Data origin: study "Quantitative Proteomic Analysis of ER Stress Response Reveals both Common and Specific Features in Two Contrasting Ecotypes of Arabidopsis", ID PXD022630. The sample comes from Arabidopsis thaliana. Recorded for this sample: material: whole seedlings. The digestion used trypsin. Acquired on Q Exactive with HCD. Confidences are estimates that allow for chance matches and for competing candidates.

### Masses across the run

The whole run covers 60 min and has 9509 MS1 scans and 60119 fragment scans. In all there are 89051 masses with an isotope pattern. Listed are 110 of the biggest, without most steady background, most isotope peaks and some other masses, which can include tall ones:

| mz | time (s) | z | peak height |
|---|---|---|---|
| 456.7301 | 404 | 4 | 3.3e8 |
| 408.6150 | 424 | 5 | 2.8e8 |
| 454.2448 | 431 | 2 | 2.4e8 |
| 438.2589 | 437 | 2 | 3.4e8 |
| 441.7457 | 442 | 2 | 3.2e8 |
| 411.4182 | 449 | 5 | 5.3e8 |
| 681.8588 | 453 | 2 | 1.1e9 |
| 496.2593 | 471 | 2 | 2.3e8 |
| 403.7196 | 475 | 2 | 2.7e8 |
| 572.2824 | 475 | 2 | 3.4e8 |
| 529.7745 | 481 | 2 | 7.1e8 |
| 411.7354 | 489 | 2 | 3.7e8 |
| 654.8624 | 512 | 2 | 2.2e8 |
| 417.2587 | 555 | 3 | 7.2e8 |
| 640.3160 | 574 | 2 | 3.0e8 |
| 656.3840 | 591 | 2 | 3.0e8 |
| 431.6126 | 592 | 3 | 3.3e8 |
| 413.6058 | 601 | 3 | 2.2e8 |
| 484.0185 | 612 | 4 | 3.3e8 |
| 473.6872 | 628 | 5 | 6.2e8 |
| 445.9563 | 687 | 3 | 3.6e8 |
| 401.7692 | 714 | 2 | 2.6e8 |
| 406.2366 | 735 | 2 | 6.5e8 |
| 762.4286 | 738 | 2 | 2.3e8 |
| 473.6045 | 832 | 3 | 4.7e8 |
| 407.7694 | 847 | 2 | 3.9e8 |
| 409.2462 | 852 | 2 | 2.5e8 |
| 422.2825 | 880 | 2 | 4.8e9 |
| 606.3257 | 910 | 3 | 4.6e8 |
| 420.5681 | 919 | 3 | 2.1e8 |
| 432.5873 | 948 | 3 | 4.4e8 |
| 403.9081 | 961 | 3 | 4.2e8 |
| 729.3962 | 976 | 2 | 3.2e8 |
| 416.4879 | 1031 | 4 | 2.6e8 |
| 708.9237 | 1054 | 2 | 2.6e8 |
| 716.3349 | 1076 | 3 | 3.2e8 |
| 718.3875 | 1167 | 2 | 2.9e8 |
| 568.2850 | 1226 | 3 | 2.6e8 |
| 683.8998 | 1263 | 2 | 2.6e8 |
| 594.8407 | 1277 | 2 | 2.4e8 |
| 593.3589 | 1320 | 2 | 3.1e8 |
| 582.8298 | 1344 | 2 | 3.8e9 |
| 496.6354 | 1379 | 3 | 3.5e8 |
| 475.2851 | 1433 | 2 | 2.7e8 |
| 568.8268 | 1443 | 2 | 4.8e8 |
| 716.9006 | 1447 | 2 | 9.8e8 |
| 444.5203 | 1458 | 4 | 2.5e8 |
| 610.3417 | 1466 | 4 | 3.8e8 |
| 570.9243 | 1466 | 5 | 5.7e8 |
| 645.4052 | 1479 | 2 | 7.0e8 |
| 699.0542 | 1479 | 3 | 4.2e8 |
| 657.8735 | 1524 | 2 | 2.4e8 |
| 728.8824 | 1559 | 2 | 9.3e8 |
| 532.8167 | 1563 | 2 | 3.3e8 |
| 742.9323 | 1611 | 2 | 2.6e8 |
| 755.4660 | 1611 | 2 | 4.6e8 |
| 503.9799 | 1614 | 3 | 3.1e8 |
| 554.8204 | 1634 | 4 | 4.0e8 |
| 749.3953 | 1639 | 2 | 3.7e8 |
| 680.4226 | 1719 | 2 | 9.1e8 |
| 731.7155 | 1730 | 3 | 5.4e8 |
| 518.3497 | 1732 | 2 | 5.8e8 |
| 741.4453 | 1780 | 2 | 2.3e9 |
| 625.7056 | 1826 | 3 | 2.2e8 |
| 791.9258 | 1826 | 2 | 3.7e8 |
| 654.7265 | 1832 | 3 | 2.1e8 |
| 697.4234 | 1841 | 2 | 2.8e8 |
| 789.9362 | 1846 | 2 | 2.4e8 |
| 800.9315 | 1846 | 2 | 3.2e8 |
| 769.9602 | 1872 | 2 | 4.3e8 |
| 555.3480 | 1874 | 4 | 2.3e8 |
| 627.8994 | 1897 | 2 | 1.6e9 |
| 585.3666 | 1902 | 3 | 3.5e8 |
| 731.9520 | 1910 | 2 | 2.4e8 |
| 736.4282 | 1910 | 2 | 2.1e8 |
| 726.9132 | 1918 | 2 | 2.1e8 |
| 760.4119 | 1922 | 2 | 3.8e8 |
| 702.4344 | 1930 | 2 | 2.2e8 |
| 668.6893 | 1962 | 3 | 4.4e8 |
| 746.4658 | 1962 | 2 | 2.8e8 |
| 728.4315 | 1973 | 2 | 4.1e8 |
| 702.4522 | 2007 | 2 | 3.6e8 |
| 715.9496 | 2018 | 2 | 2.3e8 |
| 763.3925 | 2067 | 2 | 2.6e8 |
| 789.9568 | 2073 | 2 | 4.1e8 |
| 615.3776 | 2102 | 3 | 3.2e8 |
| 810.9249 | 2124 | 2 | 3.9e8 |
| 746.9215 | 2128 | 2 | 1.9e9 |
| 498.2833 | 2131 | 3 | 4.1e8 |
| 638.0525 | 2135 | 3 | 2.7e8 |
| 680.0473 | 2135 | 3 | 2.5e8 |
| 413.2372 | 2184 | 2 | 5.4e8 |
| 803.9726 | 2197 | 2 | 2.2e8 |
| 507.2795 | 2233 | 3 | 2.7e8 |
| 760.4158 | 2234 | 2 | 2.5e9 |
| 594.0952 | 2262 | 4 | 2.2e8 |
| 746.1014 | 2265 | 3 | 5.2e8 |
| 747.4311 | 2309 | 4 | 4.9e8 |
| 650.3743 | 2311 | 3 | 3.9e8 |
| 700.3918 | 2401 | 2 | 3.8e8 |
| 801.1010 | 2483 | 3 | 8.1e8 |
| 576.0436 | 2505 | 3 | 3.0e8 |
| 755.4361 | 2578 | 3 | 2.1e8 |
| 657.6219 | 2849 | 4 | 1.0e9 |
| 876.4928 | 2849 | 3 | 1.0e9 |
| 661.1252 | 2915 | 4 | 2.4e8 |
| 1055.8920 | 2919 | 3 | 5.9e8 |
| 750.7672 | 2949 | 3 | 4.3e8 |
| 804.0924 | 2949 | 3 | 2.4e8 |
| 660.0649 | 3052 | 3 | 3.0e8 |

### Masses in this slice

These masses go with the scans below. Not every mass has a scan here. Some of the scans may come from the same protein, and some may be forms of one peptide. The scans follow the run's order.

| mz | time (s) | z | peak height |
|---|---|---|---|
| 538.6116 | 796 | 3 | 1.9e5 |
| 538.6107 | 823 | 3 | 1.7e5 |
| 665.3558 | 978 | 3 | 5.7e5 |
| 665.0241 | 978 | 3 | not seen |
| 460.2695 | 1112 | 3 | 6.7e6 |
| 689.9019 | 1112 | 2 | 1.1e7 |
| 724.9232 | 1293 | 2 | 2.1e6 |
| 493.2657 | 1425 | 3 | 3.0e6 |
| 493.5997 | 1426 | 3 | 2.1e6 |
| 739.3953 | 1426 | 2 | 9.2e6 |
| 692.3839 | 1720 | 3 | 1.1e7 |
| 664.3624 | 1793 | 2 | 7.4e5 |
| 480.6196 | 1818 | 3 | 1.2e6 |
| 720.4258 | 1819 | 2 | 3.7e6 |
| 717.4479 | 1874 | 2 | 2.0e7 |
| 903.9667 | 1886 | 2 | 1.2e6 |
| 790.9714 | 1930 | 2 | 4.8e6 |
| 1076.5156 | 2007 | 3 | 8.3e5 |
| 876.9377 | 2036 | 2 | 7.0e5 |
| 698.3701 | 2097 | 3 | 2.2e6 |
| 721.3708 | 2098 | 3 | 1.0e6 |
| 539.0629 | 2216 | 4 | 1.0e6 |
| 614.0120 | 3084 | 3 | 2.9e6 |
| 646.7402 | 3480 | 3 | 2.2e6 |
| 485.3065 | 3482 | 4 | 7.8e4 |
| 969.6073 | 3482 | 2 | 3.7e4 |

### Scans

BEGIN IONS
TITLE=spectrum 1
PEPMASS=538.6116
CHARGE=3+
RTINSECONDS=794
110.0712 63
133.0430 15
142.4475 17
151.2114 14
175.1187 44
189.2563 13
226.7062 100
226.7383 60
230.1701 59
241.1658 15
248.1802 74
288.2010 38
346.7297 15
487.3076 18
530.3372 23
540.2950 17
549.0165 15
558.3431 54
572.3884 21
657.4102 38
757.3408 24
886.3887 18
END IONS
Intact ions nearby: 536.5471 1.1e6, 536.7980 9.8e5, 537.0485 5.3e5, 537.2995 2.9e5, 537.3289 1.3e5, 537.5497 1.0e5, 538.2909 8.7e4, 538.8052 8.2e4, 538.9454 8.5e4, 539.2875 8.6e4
Identified fragments: imm. H (110.07); imm. C(cam) (133.04); y1 (175.12); whole tag (230.17); y2 (288.20); b3 (487.31); y4 (540.30); b4 (558.34); b5 (657.41); y6 (757.34); y7 (886.39)
Interpretation: (+229.16)-GLSAVAEGC(+57.02)HDLR
How sure: 99%

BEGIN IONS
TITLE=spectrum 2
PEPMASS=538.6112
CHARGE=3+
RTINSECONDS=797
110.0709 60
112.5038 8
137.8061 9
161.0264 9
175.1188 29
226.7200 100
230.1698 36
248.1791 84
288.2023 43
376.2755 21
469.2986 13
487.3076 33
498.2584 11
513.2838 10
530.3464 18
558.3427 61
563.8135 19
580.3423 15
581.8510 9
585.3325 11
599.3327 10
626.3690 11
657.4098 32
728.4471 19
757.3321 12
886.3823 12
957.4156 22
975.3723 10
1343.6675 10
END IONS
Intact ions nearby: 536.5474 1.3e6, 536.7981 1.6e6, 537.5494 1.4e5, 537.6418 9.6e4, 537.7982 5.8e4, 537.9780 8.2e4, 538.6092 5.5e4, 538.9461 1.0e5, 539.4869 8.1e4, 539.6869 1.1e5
The same precursor as scan 1 and at about the same time. Recurring here: scan 1's b3, b4, b5, y1, y2, y6 and y7.
Identified fragments: imm. H (110.07); y1 (175.12); whole tag (230.17); y2 (288.20); b3-H2O (469.30); b3 (487.31); a4 (530.35); b4 (558.34); b5 (657.41); b6 (728.45); y6 (757.33); y7 (886.38); y8 (957.42)
Interpretation: (+229.16)-GLSAVAEGC(+57.02)HDLR
How sure: 99%

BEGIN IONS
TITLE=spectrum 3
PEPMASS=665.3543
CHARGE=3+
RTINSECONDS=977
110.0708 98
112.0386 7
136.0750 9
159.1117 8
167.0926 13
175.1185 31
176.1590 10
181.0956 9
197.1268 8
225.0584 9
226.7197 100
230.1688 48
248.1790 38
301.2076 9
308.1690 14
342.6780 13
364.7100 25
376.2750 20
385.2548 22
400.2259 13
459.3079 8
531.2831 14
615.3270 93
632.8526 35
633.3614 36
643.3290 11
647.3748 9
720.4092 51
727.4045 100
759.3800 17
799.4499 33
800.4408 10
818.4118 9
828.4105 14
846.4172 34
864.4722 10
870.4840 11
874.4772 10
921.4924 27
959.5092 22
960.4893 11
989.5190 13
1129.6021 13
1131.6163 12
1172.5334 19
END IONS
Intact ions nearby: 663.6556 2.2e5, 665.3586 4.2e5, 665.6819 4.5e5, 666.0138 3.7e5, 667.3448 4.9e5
Identified fragments: imm. H (110.07); y1 (175.12); internal-PV (197.13); whole tag (230.17); internal-IGH (308.17); y4 (531.28); b4 (615.33); y6 (727.40); b6 (759.38); a7 (818.41); b7-H2O (828.41); b7 (846.42); y7 (864.47); y8 (921.49); b8 (959.51); b10 (1129.60)
Interpretation: (+229.16)-EAANSGSLIGHPVENLR with an M+1 precursor
How sure: 90%

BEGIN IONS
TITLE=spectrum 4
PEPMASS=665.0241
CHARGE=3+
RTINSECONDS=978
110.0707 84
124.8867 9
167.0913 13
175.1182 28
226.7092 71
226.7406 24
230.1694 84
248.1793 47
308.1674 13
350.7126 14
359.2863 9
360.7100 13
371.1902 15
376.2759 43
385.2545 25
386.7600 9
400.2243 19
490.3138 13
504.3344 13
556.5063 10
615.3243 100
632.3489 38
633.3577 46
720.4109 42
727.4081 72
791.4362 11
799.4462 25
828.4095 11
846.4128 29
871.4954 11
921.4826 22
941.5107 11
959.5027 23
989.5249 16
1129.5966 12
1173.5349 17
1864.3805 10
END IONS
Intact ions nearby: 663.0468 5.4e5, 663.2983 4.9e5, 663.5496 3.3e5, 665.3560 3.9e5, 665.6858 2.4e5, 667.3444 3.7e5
Identified fragments: imm. H (110.07); y1 (175.12); whole tag (230.17); internal-IGH (308.17); b4 (615.32); y6 (727.41); b7-H2O (828.41); b7 (846.41); y8 (921.48); b8 (959.50); b10 (1129.60)
Interpretation: (+229.16)-EAANSGSLIGHPVENLR
How sure: 90%

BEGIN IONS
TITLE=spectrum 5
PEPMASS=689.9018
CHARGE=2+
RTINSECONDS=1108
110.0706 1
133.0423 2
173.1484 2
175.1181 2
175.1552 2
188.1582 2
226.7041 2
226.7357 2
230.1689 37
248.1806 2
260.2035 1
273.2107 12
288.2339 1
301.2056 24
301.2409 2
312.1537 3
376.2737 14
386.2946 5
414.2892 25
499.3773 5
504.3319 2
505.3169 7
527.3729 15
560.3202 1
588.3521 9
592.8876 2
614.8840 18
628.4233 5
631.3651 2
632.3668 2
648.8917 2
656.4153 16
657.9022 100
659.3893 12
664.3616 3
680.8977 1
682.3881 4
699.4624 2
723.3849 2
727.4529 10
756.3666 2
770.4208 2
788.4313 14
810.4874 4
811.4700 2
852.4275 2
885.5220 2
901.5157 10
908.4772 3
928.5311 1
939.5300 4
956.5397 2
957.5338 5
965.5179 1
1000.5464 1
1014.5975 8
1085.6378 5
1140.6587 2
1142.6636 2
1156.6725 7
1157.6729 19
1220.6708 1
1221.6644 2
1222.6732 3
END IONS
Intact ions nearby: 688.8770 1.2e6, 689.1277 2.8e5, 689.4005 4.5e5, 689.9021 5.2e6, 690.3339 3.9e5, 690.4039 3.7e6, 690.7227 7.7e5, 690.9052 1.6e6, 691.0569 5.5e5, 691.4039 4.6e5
Identified fragments: whole tag (230.17); a1 (273.21); b1 (301.21); y1 (376.27); a2 (386.29); b2 (414.29); a3 (499.38); y2 (505.32); b3 (527.37); y3-CH4SO (588.35); a4 (628.42); b4 (656.42); parent-CH4SO++ (657.90); y4-CH4SO (659.39); parent-H2O++ (680.90); a5 (699.46); y4 (723.38); b5 (727.45); y5-CH4SO (788.43); b6-CH4SO (810.49); y5 (852.43); y6-CH4SO (901.52); b7-CH4SO (939.53); y6 (965.52); y7-CH4SO (1014.60)
Interpretation: (+229.16)-ALIEAM(+15.99)EK(+229.16)
How sure: 99%

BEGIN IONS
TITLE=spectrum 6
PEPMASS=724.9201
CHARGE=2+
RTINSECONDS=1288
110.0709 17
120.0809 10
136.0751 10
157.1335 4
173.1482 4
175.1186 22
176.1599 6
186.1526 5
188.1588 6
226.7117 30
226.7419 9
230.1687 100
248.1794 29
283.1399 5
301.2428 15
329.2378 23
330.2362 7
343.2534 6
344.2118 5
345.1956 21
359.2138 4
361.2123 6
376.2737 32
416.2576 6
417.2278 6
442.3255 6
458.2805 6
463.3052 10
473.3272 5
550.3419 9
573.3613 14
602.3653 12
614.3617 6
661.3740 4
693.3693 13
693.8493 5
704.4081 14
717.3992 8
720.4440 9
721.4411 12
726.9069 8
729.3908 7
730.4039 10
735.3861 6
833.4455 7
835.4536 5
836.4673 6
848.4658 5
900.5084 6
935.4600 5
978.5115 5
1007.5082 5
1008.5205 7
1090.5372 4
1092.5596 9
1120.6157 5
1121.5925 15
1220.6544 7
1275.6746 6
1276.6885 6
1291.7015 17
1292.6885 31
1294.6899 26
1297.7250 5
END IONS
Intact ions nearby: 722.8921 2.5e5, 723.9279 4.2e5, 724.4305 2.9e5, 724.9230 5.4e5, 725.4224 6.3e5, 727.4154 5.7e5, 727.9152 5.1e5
Identified fragments: whole tag (230.17); a1 (301.24); b1 (329.24); b1 13C (330.24); y1 (376.27); b2 (442.33); y2 (463.31); y3 (550.34); b4 (614.36); y5 (720.44); b5 (729.39); y6 (835.45); y8 (1007.51); y9 (1120.62)
Interpretation: (+229.16)-VLGDDGLSSK(+229.16)
How sure: 95%

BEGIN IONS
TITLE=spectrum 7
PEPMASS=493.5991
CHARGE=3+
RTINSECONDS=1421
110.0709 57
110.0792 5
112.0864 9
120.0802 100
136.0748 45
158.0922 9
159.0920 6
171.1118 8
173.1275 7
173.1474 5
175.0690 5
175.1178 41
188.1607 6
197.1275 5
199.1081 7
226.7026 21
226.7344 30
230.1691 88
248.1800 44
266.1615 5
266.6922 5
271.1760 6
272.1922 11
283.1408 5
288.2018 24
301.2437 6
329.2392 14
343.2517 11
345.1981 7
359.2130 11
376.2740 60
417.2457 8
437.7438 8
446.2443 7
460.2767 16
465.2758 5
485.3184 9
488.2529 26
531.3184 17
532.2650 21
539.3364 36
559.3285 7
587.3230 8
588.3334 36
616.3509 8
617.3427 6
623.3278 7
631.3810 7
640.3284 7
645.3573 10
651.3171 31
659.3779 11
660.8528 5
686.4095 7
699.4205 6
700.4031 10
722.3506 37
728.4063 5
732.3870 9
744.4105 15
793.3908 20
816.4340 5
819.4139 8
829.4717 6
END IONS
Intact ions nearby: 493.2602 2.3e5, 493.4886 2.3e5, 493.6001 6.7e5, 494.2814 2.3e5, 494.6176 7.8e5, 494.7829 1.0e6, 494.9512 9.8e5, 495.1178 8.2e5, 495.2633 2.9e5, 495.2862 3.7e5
Identified fragments: imm. R-NH3 (112.09); y1-NH3 (158.09); y1 (175.12); whole tag (230.17); y2-NH3 (271.18); y2 (288.20); a1 (301.24); b1 (329.24); y3 (417.25); b2 (460.28); b3 (531.32); y4 (532.27); b4 (588.33); a5 (631.38); y5 (645.36); b5 (659.38); b6-H2O (728.41); y6 (732.39); y7 (819.41)
Interpretation: (+229.16)-VMAGASSLDEIR with an M+1 precursor
How sure: 99%

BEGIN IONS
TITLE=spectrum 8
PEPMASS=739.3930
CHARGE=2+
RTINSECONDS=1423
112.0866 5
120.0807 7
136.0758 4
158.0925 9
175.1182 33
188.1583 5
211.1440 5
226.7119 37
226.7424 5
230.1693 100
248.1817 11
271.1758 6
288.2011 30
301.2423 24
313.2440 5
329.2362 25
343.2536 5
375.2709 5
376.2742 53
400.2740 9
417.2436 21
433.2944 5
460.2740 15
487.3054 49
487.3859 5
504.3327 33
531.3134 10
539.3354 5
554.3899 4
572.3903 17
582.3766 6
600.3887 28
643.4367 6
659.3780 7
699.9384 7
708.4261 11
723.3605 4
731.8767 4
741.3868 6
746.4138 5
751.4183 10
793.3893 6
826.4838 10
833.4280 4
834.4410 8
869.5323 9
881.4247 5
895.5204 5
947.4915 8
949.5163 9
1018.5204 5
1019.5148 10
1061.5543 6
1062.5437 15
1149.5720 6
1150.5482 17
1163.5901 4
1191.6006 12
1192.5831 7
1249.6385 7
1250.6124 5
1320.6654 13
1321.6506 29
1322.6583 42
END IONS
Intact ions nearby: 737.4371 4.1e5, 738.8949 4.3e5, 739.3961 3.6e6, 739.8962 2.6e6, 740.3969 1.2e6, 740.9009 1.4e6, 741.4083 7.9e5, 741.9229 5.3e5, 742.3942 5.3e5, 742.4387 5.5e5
Identified fragments: imm. R-NH3 (112.09); y1-NH3 (158.09); y1 (175.12); whole tag (230.17); y2-NH3 (271.18); y2 (288.20); a1 (301.24); b1 (329.24); y3 (417.24); b2 (460.27); b3 (531.31); b5 (659.38); b6 (746.41); b7 (833.43); y9 (947.49); y10 (1018.52); b9 (1061.55); y11 (1149.57)
Interpretation: (+229.16)-VMAGASSLDEIR
How sure: 99%

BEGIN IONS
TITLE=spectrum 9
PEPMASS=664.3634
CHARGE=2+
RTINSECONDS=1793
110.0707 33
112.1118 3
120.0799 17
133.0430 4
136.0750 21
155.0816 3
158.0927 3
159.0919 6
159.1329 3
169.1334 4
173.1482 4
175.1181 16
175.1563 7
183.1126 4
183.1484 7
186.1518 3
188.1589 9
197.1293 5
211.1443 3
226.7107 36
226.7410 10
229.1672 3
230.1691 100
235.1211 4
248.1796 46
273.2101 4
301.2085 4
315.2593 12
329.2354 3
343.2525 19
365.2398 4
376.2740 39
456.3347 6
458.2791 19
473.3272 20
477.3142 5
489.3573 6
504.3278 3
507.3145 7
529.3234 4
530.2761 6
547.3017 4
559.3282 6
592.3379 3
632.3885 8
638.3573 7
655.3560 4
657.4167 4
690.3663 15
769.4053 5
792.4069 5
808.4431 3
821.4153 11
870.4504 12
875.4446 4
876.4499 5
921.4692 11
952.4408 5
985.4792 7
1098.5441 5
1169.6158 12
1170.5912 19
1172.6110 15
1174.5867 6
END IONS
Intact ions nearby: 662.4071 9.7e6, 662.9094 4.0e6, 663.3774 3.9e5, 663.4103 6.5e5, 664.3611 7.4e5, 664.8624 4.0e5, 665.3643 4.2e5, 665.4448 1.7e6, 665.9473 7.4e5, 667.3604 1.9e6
Identified fragments: whole tag (230.17); a1 (315.26); b1 (343.25); y1 (376.27); b2 (458.28); y2 (507.31); b3 (559.33); y3 (638.36); parent-H2O++ (655.36); b4 (690.37); y4 (769.41); b5 (821.42); y5 (870.45); b6 (952.44); y6 (985.48)
Interpretation: (+229.16)-LDTMMMK(+229.16)
How sure: 99%

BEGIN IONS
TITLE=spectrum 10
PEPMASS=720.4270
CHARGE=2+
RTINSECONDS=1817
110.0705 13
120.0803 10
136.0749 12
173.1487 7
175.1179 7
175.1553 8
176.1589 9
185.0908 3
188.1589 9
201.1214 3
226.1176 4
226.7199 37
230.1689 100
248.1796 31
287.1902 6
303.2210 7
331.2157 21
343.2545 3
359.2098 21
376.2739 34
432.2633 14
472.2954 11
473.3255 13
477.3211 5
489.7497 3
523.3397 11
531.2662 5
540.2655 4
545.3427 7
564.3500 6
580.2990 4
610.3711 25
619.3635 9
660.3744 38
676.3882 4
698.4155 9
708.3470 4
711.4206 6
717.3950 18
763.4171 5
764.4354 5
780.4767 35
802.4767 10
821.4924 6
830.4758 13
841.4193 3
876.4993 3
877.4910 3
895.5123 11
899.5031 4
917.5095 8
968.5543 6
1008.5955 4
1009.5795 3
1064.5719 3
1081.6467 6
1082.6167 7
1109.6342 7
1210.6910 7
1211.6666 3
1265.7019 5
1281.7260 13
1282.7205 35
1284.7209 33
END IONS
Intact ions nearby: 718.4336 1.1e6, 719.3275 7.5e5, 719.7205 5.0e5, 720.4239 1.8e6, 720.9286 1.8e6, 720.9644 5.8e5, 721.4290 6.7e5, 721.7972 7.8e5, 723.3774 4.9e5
Identified fragments: imm. F (120.08); whole tag (230.17); a1 (331.22); b1 (359.21); y1 (376.27); b2 (472.30); y2 (477.32); y3 (564.35); b3 (619.36); b4 (676.39); parent-H2O++ (711.42); b5 (763.42); y6 (821.49); b6 (876.50); b6 13C (877.49); y7 (968.55); b8 (1064.57); y8 (1081.65)
Interpretation: (+229.16)-ELFGSLSTK(+229.16)
How sure: 99%

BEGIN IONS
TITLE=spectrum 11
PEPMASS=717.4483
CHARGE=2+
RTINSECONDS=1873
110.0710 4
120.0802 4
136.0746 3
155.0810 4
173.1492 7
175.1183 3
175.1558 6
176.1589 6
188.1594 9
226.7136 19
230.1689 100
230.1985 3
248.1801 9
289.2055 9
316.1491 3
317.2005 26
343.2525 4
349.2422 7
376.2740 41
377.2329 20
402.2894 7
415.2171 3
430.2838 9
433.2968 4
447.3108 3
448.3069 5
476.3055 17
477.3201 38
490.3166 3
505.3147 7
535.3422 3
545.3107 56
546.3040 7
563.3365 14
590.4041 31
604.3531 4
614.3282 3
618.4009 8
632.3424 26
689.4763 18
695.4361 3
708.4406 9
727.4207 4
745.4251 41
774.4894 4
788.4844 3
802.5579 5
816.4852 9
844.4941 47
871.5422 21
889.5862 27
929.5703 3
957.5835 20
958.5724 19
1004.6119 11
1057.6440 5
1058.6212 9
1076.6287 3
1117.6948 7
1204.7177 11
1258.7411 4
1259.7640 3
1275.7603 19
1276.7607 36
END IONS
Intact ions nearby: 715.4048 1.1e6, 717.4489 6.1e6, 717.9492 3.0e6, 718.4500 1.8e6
Identified fragments: whole tag (230.17); a1 (289.21); internal-IDS (316.15); b1 (317.20); y1 (376.27); a2 (402.29); internal-DSLV (415.22); b2 (430.28); y2 (477.32); b3 (545.31); y3 (590.40); a4 (604.35); b4-H2O (614.33); b4 (632.34); y4 (689.48); parent-H2O++ (708.44); b5-H2O (727.42); b5 (745.43); y5 (802.56); b6 (844.49); y6 (889.59); a7 (929.57); b7 (957.58); b7 13C (958.57); y7 (1004.61); b8 (1058.62); y8 (1117.69)
Interpretation: (+229.16)-SIDSLVITK(+229.16)
How sure: 99%

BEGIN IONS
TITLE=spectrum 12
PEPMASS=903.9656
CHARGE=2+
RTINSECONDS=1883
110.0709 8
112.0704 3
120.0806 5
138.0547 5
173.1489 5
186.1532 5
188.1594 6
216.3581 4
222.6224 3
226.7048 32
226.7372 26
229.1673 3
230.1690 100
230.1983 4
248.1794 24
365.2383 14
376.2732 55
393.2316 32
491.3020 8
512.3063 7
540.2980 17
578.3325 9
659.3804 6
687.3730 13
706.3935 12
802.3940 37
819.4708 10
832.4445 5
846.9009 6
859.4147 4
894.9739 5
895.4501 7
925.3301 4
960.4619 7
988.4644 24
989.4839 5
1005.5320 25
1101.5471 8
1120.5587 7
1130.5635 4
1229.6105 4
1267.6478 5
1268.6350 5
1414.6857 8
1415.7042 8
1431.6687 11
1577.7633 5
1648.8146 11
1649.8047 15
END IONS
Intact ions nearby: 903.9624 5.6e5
Identified fragments: imm. F (120.08); whole tag (230.17); a1 (365.24); y1 (376.27); b1 (393.23); y2 (491.30); a2 (512.31); b2 (540.30); y3 (578.33); a3 (659.38); b3 (687.37); y4 (706.39); b4 (802.39); y5 (819.47); b5 (859.41); parent-H2O++ (894.97); parent-NH3++ (895.45); a6 (960.46); b6 (988.46); b6 13C (989.48); y7 (1005.53); b7 (1101.55); y8 (1120.56); b8 (1229.61); y9 (1267.65); y9 13C (1268.64); y10 (1414.69); y10 13C (1415.70); b10 (1431.67)
Interpretation: (+229.16)-YFFDGEIQSDK(+229.16)
How sure: 99%

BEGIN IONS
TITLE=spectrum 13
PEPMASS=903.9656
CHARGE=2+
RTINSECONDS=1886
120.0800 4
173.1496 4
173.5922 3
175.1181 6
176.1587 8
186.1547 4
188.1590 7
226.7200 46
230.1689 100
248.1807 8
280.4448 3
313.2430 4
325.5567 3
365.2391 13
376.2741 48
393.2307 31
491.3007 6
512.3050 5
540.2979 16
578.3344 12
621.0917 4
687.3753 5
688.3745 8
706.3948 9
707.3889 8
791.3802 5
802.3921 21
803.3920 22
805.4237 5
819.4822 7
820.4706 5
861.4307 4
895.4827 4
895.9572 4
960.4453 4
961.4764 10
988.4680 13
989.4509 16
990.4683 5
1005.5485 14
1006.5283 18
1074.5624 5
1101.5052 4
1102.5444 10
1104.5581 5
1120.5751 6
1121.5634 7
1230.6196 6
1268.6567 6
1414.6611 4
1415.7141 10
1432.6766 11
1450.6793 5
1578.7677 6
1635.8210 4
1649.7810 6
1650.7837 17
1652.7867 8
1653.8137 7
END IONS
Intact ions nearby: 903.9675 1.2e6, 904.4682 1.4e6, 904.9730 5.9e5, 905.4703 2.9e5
Same precursor as scan 12 and at about the same time. The peaks in common include that scan's y1, y2, y3, y4, y5, y7, y8 and y10.
Identified fragments: imm. F (120.08); whole tag (230.17); a1 (365.24); y1 (376.27); b1 (393.23); y2 (491.30); a2 (512.31); b2 (540.30); y3 (578.33); b3 (687.38); y4-H2O (688.37); y4 (706.39); y4 13C (707.39); b4 (802.39); y5 (819.48); parent-NH3++ (895.48); b6 (988.47); y7 (1005.55); b7 (1101.51); y8-H2O (1102.54); y8 (1120.58); y8 13C (1121.56); y10 (1414.66)
Interpretation: (+229.16)-YFFDGEIQSDK(+229.16)
How sure: 99%

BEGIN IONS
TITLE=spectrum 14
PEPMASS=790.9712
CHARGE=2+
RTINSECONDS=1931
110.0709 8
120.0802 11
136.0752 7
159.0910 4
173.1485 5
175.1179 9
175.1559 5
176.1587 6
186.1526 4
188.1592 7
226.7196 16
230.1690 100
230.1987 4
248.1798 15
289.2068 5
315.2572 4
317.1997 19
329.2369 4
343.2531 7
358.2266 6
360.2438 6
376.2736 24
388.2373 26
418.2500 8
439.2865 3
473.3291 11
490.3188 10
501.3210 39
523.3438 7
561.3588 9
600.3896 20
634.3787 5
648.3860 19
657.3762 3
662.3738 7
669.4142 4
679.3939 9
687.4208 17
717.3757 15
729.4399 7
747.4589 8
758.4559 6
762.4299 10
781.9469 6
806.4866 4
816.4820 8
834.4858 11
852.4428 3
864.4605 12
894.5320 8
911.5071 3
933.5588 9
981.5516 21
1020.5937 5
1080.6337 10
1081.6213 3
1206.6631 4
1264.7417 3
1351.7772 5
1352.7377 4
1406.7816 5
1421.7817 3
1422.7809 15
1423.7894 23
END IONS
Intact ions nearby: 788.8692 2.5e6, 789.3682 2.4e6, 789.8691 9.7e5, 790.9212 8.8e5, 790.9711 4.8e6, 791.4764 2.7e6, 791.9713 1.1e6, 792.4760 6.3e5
Identified fragments: imm. F (120.08); whole tag (230.17); a1 (289.21); b1 (317.20); a2 (360.24); y1 (376.27); b2 (388.24); a3 (473.33); y2 (490.32); b3 (501.32); y3 (561.36); b4 (600.39); y4 (648.39); b5-H2O (669.41); b5 (687.42); y5-H2O (729.44); y5 (747.46); a6 (806.49); b6-H2O (816.48); b6 (834.49); y6 (894.53); b7 (933.56); y7 (981.55); b8 (1020.59); y8 (1080.63); y8 13C (1081.62); y10 (1264.74)
Interpretation: (+229.16)-SALVSFVSANK(+229.16)
How sure: 99%

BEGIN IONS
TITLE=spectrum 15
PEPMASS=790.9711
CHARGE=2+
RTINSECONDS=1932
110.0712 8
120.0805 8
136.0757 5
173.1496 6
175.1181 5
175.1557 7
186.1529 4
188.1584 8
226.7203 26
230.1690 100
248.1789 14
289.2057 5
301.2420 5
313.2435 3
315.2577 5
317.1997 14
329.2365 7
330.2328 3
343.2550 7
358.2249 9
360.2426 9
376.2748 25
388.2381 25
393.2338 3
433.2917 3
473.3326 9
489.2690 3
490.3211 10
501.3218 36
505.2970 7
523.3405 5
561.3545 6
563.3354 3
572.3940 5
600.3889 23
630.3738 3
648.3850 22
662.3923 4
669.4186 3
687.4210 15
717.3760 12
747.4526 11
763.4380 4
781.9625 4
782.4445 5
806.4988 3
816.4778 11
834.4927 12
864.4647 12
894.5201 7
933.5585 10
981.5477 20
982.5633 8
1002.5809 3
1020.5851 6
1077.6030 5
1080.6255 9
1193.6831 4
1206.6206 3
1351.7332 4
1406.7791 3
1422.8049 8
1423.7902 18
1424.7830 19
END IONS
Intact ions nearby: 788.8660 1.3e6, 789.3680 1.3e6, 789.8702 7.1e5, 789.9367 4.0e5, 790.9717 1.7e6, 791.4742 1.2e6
Same precursor as scan 14 and at about the same time. Shared peaks include scan 14's y1, y2, y3, y4, y5, y6, y7 and y8.
Identified fragments: imm. F (120.08); whole tag (230.17); a1 (289.21); b1 (317.20); a2 (360.24); y1 (376.27); b2 (388.24); a3 (473.33); y2 (490.32); b3 (501.32); y3 (561.35); a4 (572.39); b4 (600.39); y4-H2O (630.37); y4 (648.39); b5-H2O (669.42); b5 (687.42); y5 (747.45); parent-H2O++ (781.96); a6 (806.50); b6-H2O (816.48); b6 (834.49); y6 (894.52); b7 (933.56); y7 (981.55); y7 13C (982.56); b8-H2O (1002.58); b8 (1020.59); y8 (1080.63)
Interpretation: (+229.16)-SALVSFVSANK(+229.16)
How sure: 99%

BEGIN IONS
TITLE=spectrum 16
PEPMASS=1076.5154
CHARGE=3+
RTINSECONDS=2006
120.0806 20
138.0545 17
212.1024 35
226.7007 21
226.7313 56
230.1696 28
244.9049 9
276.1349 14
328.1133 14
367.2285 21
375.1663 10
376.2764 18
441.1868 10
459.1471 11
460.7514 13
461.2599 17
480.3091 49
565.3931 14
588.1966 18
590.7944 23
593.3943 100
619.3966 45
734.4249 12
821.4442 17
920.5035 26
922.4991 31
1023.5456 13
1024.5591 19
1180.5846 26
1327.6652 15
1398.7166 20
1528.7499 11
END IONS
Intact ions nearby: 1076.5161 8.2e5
Identified fragments: imm. F (120.08); internal-PN (212.10); whole tag (230.17); internal-FQ (276.13); internal-PDD (328.11); b1 (367.23); internal-PNY (375.17); y1 (376.28); internal-PDDM (459.15); b6++ (460.75); b6++ 13C (461.26); b2 (480.31); a3 (565.39); internal-PDDME (588.20); b8++ (590.79); b3 (593.39); y4 (619.40); y5 (734.42); y6 (821.44); b6 (920.50); y7 (922.50); y8 (1023.55); y8 13C (1024.56); b8 (1180.58); b9 (1327.67); y12 (1528.75)
Interpretation: (+229.16)-HLIPDDMEFQAGDMPNYTTSDGSVK(+229.16) with an M+1 precursor
How sure: 95%

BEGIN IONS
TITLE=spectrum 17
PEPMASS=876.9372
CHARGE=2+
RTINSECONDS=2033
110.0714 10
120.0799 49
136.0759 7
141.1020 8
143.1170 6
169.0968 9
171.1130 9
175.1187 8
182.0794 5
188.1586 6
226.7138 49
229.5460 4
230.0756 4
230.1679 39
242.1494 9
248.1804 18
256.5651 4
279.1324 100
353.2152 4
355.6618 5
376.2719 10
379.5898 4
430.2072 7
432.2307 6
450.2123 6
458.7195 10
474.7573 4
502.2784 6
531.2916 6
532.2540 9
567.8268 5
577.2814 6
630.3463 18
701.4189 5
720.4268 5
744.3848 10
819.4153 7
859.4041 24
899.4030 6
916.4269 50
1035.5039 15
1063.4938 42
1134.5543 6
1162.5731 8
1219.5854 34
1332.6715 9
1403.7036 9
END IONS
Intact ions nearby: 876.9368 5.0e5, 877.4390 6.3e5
Identified fragments: imm. F (120.08); imm. Y (136.08); internal-AP-CO (141.10); internal-GI-CO (143.12); internal-AP (169.10); internal-GI (171.11); y1 (182.08); internal-ND (230.08); whole tag (230.17); internal-GIA (242.15); y2 (279.13); internal-IAAP (353.22); b3 (502.28); b4 (630.35); b5 (744.38); b6 (859.40); b7-NH3 (899.40); b7 (916.43); a8 (1035.50); b8 (1063.49); a9 (1134.55); b9 (1162.57); b10 (1219.59); b11 (1332.67); b12 (1403.70)
Interpretation: (+229.16)-NTGQNDGFVGIAAPY
How sure: 99%

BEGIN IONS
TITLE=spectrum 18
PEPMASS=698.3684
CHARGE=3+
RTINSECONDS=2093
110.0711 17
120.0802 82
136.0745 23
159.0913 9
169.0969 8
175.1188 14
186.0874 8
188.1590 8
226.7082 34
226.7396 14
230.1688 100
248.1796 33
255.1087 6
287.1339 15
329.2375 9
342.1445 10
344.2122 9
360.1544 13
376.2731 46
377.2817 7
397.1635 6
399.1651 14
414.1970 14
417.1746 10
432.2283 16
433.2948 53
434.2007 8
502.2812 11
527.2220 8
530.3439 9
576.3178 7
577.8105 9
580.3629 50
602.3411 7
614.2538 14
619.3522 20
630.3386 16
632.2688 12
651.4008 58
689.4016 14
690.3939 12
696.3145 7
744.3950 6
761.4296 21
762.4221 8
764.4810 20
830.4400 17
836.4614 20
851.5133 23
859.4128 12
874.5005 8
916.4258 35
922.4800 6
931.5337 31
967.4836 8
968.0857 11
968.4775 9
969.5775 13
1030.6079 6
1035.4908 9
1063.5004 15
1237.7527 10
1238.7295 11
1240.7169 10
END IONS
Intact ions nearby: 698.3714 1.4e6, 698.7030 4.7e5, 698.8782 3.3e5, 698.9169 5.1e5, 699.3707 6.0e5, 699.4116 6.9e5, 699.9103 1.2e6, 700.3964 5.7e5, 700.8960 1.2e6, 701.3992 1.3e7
Compared with scan 17, the neutral mass is about 340.22 Da heavier. The peaks in common include that scan's b3, b4, b6, b7 and b8. Moved by the same mass: that scan's y2 to 619.35 (y5 here).
Identified fragments: imm. F (120.08); imm. Y (136.07); y1 (175.12); whole tag (230.17); internal-TGQ (287.13); b1 (344.21); b3 (502.28); a4 (602.34); y5 (619.35); b4 (630.34); y6 (690.39); y7 (761.43); y7 13C (762.42); b6 (859.41); y8 (874.50); b7 (916.43); y9 (931.53); y10 (1030.61); a8 (1035.49); b8 (1063.50)
Interpretation: (+229.16)-NTGQNDGFVGIAAPYLAR
How sure: 99%

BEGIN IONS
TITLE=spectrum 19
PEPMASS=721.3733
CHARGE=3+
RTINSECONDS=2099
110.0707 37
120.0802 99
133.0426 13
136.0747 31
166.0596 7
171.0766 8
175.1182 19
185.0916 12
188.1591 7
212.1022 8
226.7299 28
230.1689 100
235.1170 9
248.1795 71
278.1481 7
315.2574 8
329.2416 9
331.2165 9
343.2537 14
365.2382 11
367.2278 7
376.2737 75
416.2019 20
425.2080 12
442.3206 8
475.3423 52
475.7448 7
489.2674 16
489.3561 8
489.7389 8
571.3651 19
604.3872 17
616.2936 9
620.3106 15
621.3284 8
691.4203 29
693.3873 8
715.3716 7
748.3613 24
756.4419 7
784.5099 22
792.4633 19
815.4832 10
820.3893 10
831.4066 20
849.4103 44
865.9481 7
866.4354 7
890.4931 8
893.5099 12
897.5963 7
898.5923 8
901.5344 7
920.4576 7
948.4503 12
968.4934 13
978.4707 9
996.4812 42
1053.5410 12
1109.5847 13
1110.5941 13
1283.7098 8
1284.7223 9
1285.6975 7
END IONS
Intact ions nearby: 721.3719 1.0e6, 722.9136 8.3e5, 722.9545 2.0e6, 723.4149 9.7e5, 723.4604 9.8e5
Identified fragments: imm. F (120.08); imm. C(cam) (133.04); whole tag (230.17); b1 (329.24); y1 (376.27); y2 (475.34); b2 (489.27); y3 (604.39); b3 (620.31); y4 (691.42); parent-H2O+++ (715.37); b4 (748.36); y5 (792.46); b5-H2O (831.41); b5 (849.41); y6 (893.51); a6 (968.49); b6-H2O (978.47); b6 (996.48); y7 (1053.54)
Interpretation: (+229.16)-VC(+57.02)MQTFIC(+57.02)TTSEVK(+229.16)
How sure: 99%

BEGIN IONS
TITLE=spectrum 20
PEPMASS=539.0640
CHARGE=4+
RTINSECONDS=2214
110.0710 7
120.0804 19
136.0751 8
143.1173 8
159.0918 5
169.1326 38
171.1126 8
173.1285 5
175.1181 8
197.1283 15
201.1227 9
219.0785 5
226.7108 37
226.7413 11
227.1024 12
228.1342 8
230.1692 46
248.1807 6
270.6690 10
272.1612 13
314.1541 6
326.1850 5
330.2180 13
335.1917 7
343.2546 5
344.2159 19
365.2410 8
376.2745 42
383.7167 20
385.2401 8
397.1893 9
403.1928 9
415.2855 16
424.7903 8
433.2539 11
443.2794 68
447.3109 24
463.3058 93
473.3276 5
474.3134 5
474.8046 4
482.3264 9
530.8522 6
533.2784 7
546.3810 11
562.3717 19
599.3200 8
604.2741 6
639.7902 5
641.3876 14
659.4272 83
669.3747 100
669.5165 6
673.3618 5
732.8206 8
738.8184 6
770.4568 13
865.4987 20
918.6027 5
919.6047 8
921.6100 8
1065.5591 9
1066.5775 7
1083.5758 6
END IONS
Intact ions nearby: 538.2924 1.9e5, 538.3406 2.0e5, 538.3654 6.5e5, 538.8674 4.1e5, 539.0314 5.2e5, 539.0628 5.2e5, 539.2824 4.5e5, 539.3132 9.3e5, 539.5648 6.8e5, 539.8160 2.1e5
Identified fragments: internal-AV-CO (143.12); internal-VP-CO (169.13); internal-AV (171.11); internal-SL-CO (173.13); internal-VP (197.13); internal-SL (201.12); internal-MS (219.08); internal-PE (227.10); internal-VQ (228.13); whole tag (230.17); internal-SLA (272.16); y4++ (330.22); b1 (344.22); y1 (376.27); y5-H2O++ (385.24); a2 (415.29); b2 (443.28); y2 (463.31); y3 (562.37); internal-PVMSLA (599.32); a4 (641.39); y4 (659.43); b4 (669.37); y5-NH3 (770.46); b6 (865.50); b8-H2O (1065.56); b8-H2O 13C (1066.58); b8 (1083.58)
Interpretation: (+229.16)-NVPEPVMSLAVQPVSK(+229.16)
How sure: 99%

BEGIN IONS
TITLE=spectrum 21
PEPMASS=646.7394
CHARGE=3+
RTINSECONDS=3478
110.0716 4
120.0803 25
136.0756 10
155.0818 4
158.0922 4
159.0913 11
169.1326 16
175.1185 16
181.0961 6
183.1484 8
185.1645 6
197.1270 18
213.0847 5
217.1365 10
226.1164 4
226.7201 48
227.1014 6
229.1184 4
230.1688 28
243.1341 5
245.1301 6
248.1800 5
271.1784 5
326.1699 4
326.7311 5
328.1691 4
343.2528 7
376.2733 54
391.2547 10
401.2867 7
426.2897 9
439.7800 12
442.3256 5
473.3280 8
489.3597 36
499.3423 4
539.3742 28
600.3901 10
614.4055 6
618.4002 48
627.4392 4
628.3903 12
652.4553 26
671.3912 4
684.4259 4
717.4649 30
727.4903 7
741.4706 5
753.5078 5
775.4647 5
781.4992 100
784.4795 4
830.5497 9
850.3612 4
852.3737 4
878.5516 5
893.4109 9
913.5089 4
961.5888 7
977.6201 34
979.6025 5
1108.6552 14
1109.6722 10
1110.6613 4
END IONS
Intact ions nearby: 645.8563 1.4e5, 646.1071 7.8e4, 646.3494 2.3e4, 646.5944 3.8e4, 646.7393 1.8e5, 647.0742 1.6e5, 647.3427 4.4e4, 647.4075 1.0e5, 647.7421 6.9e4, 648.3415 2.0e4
Identified fragments: internal-PV-CO (169.13); internal-PV (197.13); internal-ML-CO (217.14); internal-EP (227.10); internal-VE (229.12); whole tag (230.17); internal-LE (243.13); internal-ML (245.13); internal-EPV (326.17); internal-PVM (328.17); y1 (376.27); b2 (426.29); y2 (489.36); b3 (539.37); y3-H2O (600.39); y3 (618.40); b4 (652.46); y4 (717.46); a5 (753.51); b5 (781.50); y5 (830.55); b6 (878.55); y6 (961.59); b7 (977.62); b8 (1108.66); b8 13C (1109.67); b8 13C2 (1110.66)
Interpretation: (+229.16)-PVILEPVMLVELK(+229.16)
How sure: 99%

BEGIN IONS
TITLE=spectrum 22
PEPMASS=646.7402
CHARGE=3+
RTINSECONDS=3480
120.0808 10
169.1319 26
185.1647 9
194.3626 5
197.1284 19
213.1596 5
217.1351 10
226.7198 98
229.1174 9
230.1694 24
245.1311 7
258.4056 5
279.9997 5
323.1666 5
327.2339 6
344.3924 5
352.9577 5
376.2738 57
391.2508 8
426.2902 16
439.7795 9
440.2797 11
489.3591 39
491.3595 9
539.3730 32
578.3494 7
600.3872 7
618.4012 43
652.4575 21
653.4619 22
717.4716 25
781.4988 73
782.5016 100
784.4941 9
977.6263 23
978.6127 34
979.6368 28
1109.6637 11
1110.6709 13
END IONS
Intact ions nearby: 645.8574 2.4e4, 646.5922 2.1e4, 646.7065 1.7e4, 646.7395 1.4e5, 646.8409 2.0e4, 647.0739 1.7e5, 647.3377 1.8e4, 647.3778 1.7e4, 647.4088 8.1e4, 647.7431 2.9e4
Same precursor as scan 21 and at about the same time. Recurring here: that scan's b3, b4, b5, b7, y1, y2, y3 and y4.
Identified fragments: internal-PV-CO (169.13); internal-VI-CO (185.16); internal-PV (197.13); internal-VI (213.16); internal-ML-CO (217.14); internal-VE (229.12); whole tag (230.17); internal-ML (245.13); y1 (376.27); b2 (426.29); y2 (489.36); b3 (539.37); y3-H2O (600.39); y3 (618.40); b4 (652.46); y4 (717.47); b5 (781.50); b7 (977.63)
Interpretation: (+229.16)-PVILEPVMLVELK(+229.16)
How sure: 99%

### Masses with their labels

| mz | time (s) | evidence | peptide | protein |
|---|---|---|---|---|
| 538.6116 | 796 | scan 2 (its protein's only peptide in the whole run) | (+229.16)-GLSAVAEGC(+57.02)HDLR | MKD15.20 (rests on one peptide) |
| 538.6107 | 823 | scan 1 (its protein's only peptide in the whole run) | (+229.16)-GLSAVAEGC(+57.02)HDLR | MKD15.20 (rests on one peptide) |
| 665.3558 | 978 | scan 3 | (+229.16)-EAANSGSLIGHPVENLR with an M+1 precursor | MEFG2 (or a close relative) |
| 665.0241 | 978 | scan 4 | (+229.16)-EAANSGSLIGHPVENLR | MEFG2 (or a close relative) |
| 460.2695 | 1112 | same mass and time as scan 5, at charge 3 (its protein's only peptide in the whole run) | (+229.16)-ALIEAM(+15.99)EK(+229.16) | RPL14B (rests on one peptide) |
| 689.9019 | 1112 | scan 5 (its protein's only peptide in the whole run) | (+229.16)-ALIEAM(+15.99)EK(+229.16) | RPL14B (rests on one peptide) |
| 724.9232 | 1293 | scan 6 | (+229.16)-VLGDDGLSSK(+229.16) | UGT72B2 |
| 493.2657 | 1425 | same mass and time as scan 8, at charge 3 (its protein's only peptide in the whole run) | (+229.16)-VMAGASSLDEIR | CHS (rests on one peptide) |
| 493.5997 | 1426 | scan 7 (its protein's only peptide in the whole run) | (+229.16)-VMAGASSLDEIR with an M+1 precursor | CHS (rests on one peptide) |
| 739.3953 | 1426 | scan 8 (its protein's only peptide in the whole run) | (+229.16)-VMAGASSLDEIR | CHS (rests on one peptide) |
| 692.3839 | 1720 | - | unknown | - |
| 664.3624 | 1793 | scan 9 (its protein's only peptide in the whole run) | (+229.16)-LDTMMMK(+229.16) | At5g66470 (rests on one peptide) |
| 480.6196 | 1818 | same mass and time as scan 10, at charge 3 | (+229.16)-ELFGSLSTK(+229.16) | UGT72B2 |
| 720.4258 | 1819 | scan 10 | (+229.16)-ELFGSLSTK(+229.16) | UGT72B2 |
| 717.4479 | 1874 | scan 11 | (+229.16)-SIDSLVITK(+229.16) | PDIL1-4 |
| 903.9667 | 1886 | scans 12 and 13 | (+229.16)-YFFDGEIQSDK(+229.16) | PDIL1-4 |
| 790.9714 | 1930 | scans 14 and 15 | (+229.16)-SALVSFVSANK(+229.16) | PDIL1-4 |
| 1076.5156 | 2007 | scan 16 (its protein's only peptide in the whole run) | (+229.16)-HLIPDDMEFQAGDMPNYTTSDGSVK(+229.16) with an M+1 precursor | NRPB7 (rests on one peptide) |
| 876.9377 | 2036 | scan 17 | (+229.16)-NTGQNDGFVGIAAPY | hypothetical protein (A0A7G2FF15) |
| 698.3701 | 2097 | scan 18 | (+229.16)-NTGQNDGFVGIAAPYLAR | hypothetical protein (A0A7G2FF15) |
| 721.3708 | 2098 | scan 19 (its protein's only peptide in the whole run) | (+229.16)-VC(+57.02)MQTFIC(+57.02)TTSEVK(+229.16) | At2g23090 (rests on one peptide) |
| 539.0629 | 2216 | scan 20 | (+229.16)-NVPEPVMSLAVQPVSK(+229.16) | MEFG2 (or a close relative) |
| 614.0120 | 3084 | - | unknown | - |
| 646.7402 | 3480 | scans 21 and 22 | (+229.16)-PVILEPVMLVELK(+229.16) | MEFG2 (or a close relative) |
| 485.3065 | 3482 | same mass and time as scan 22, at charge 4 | (+229.16)-PVILEPVMLVELK(+229.16) | MEFG2 (or a close relative) |
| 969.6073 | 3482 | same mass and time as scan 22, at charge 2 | (+229.16)-PVILEPVMLVELK(+229.16) | MEFG2 (or a close relative) |

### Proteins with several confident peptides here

- Scans 3, 4, 20, 21 and 22: 3 peptides of Elongation factor G-2, mitochondrial (MEFG2, F4IW10). These scans cover residues 457-472, 604-620 and 655-667 of its 754 residues. Each could also come from a close relative.
- Scans 6 and 10: 2 peptides of UDP-glycosyltransferase 72B2 (UGT72B2, Q8W4C2). These scans cover residues 99-107 and 449-458 of its 480 residues.
- Scans 11, 12, 13, 14 and 15: 3 peptides of Protein disulfide isomerase-like 1-4 (PDIL1-4, Q9FF55). These scans cover residues 301-311, 403-413 and 490-498 of its 597 residues.
- Scans 17 and 18: 2 peptides of hypothetical protein (AT9943_LOCUS21535, A0A7G2FF15). These scans cover residues 884-901 of its 1077 residues.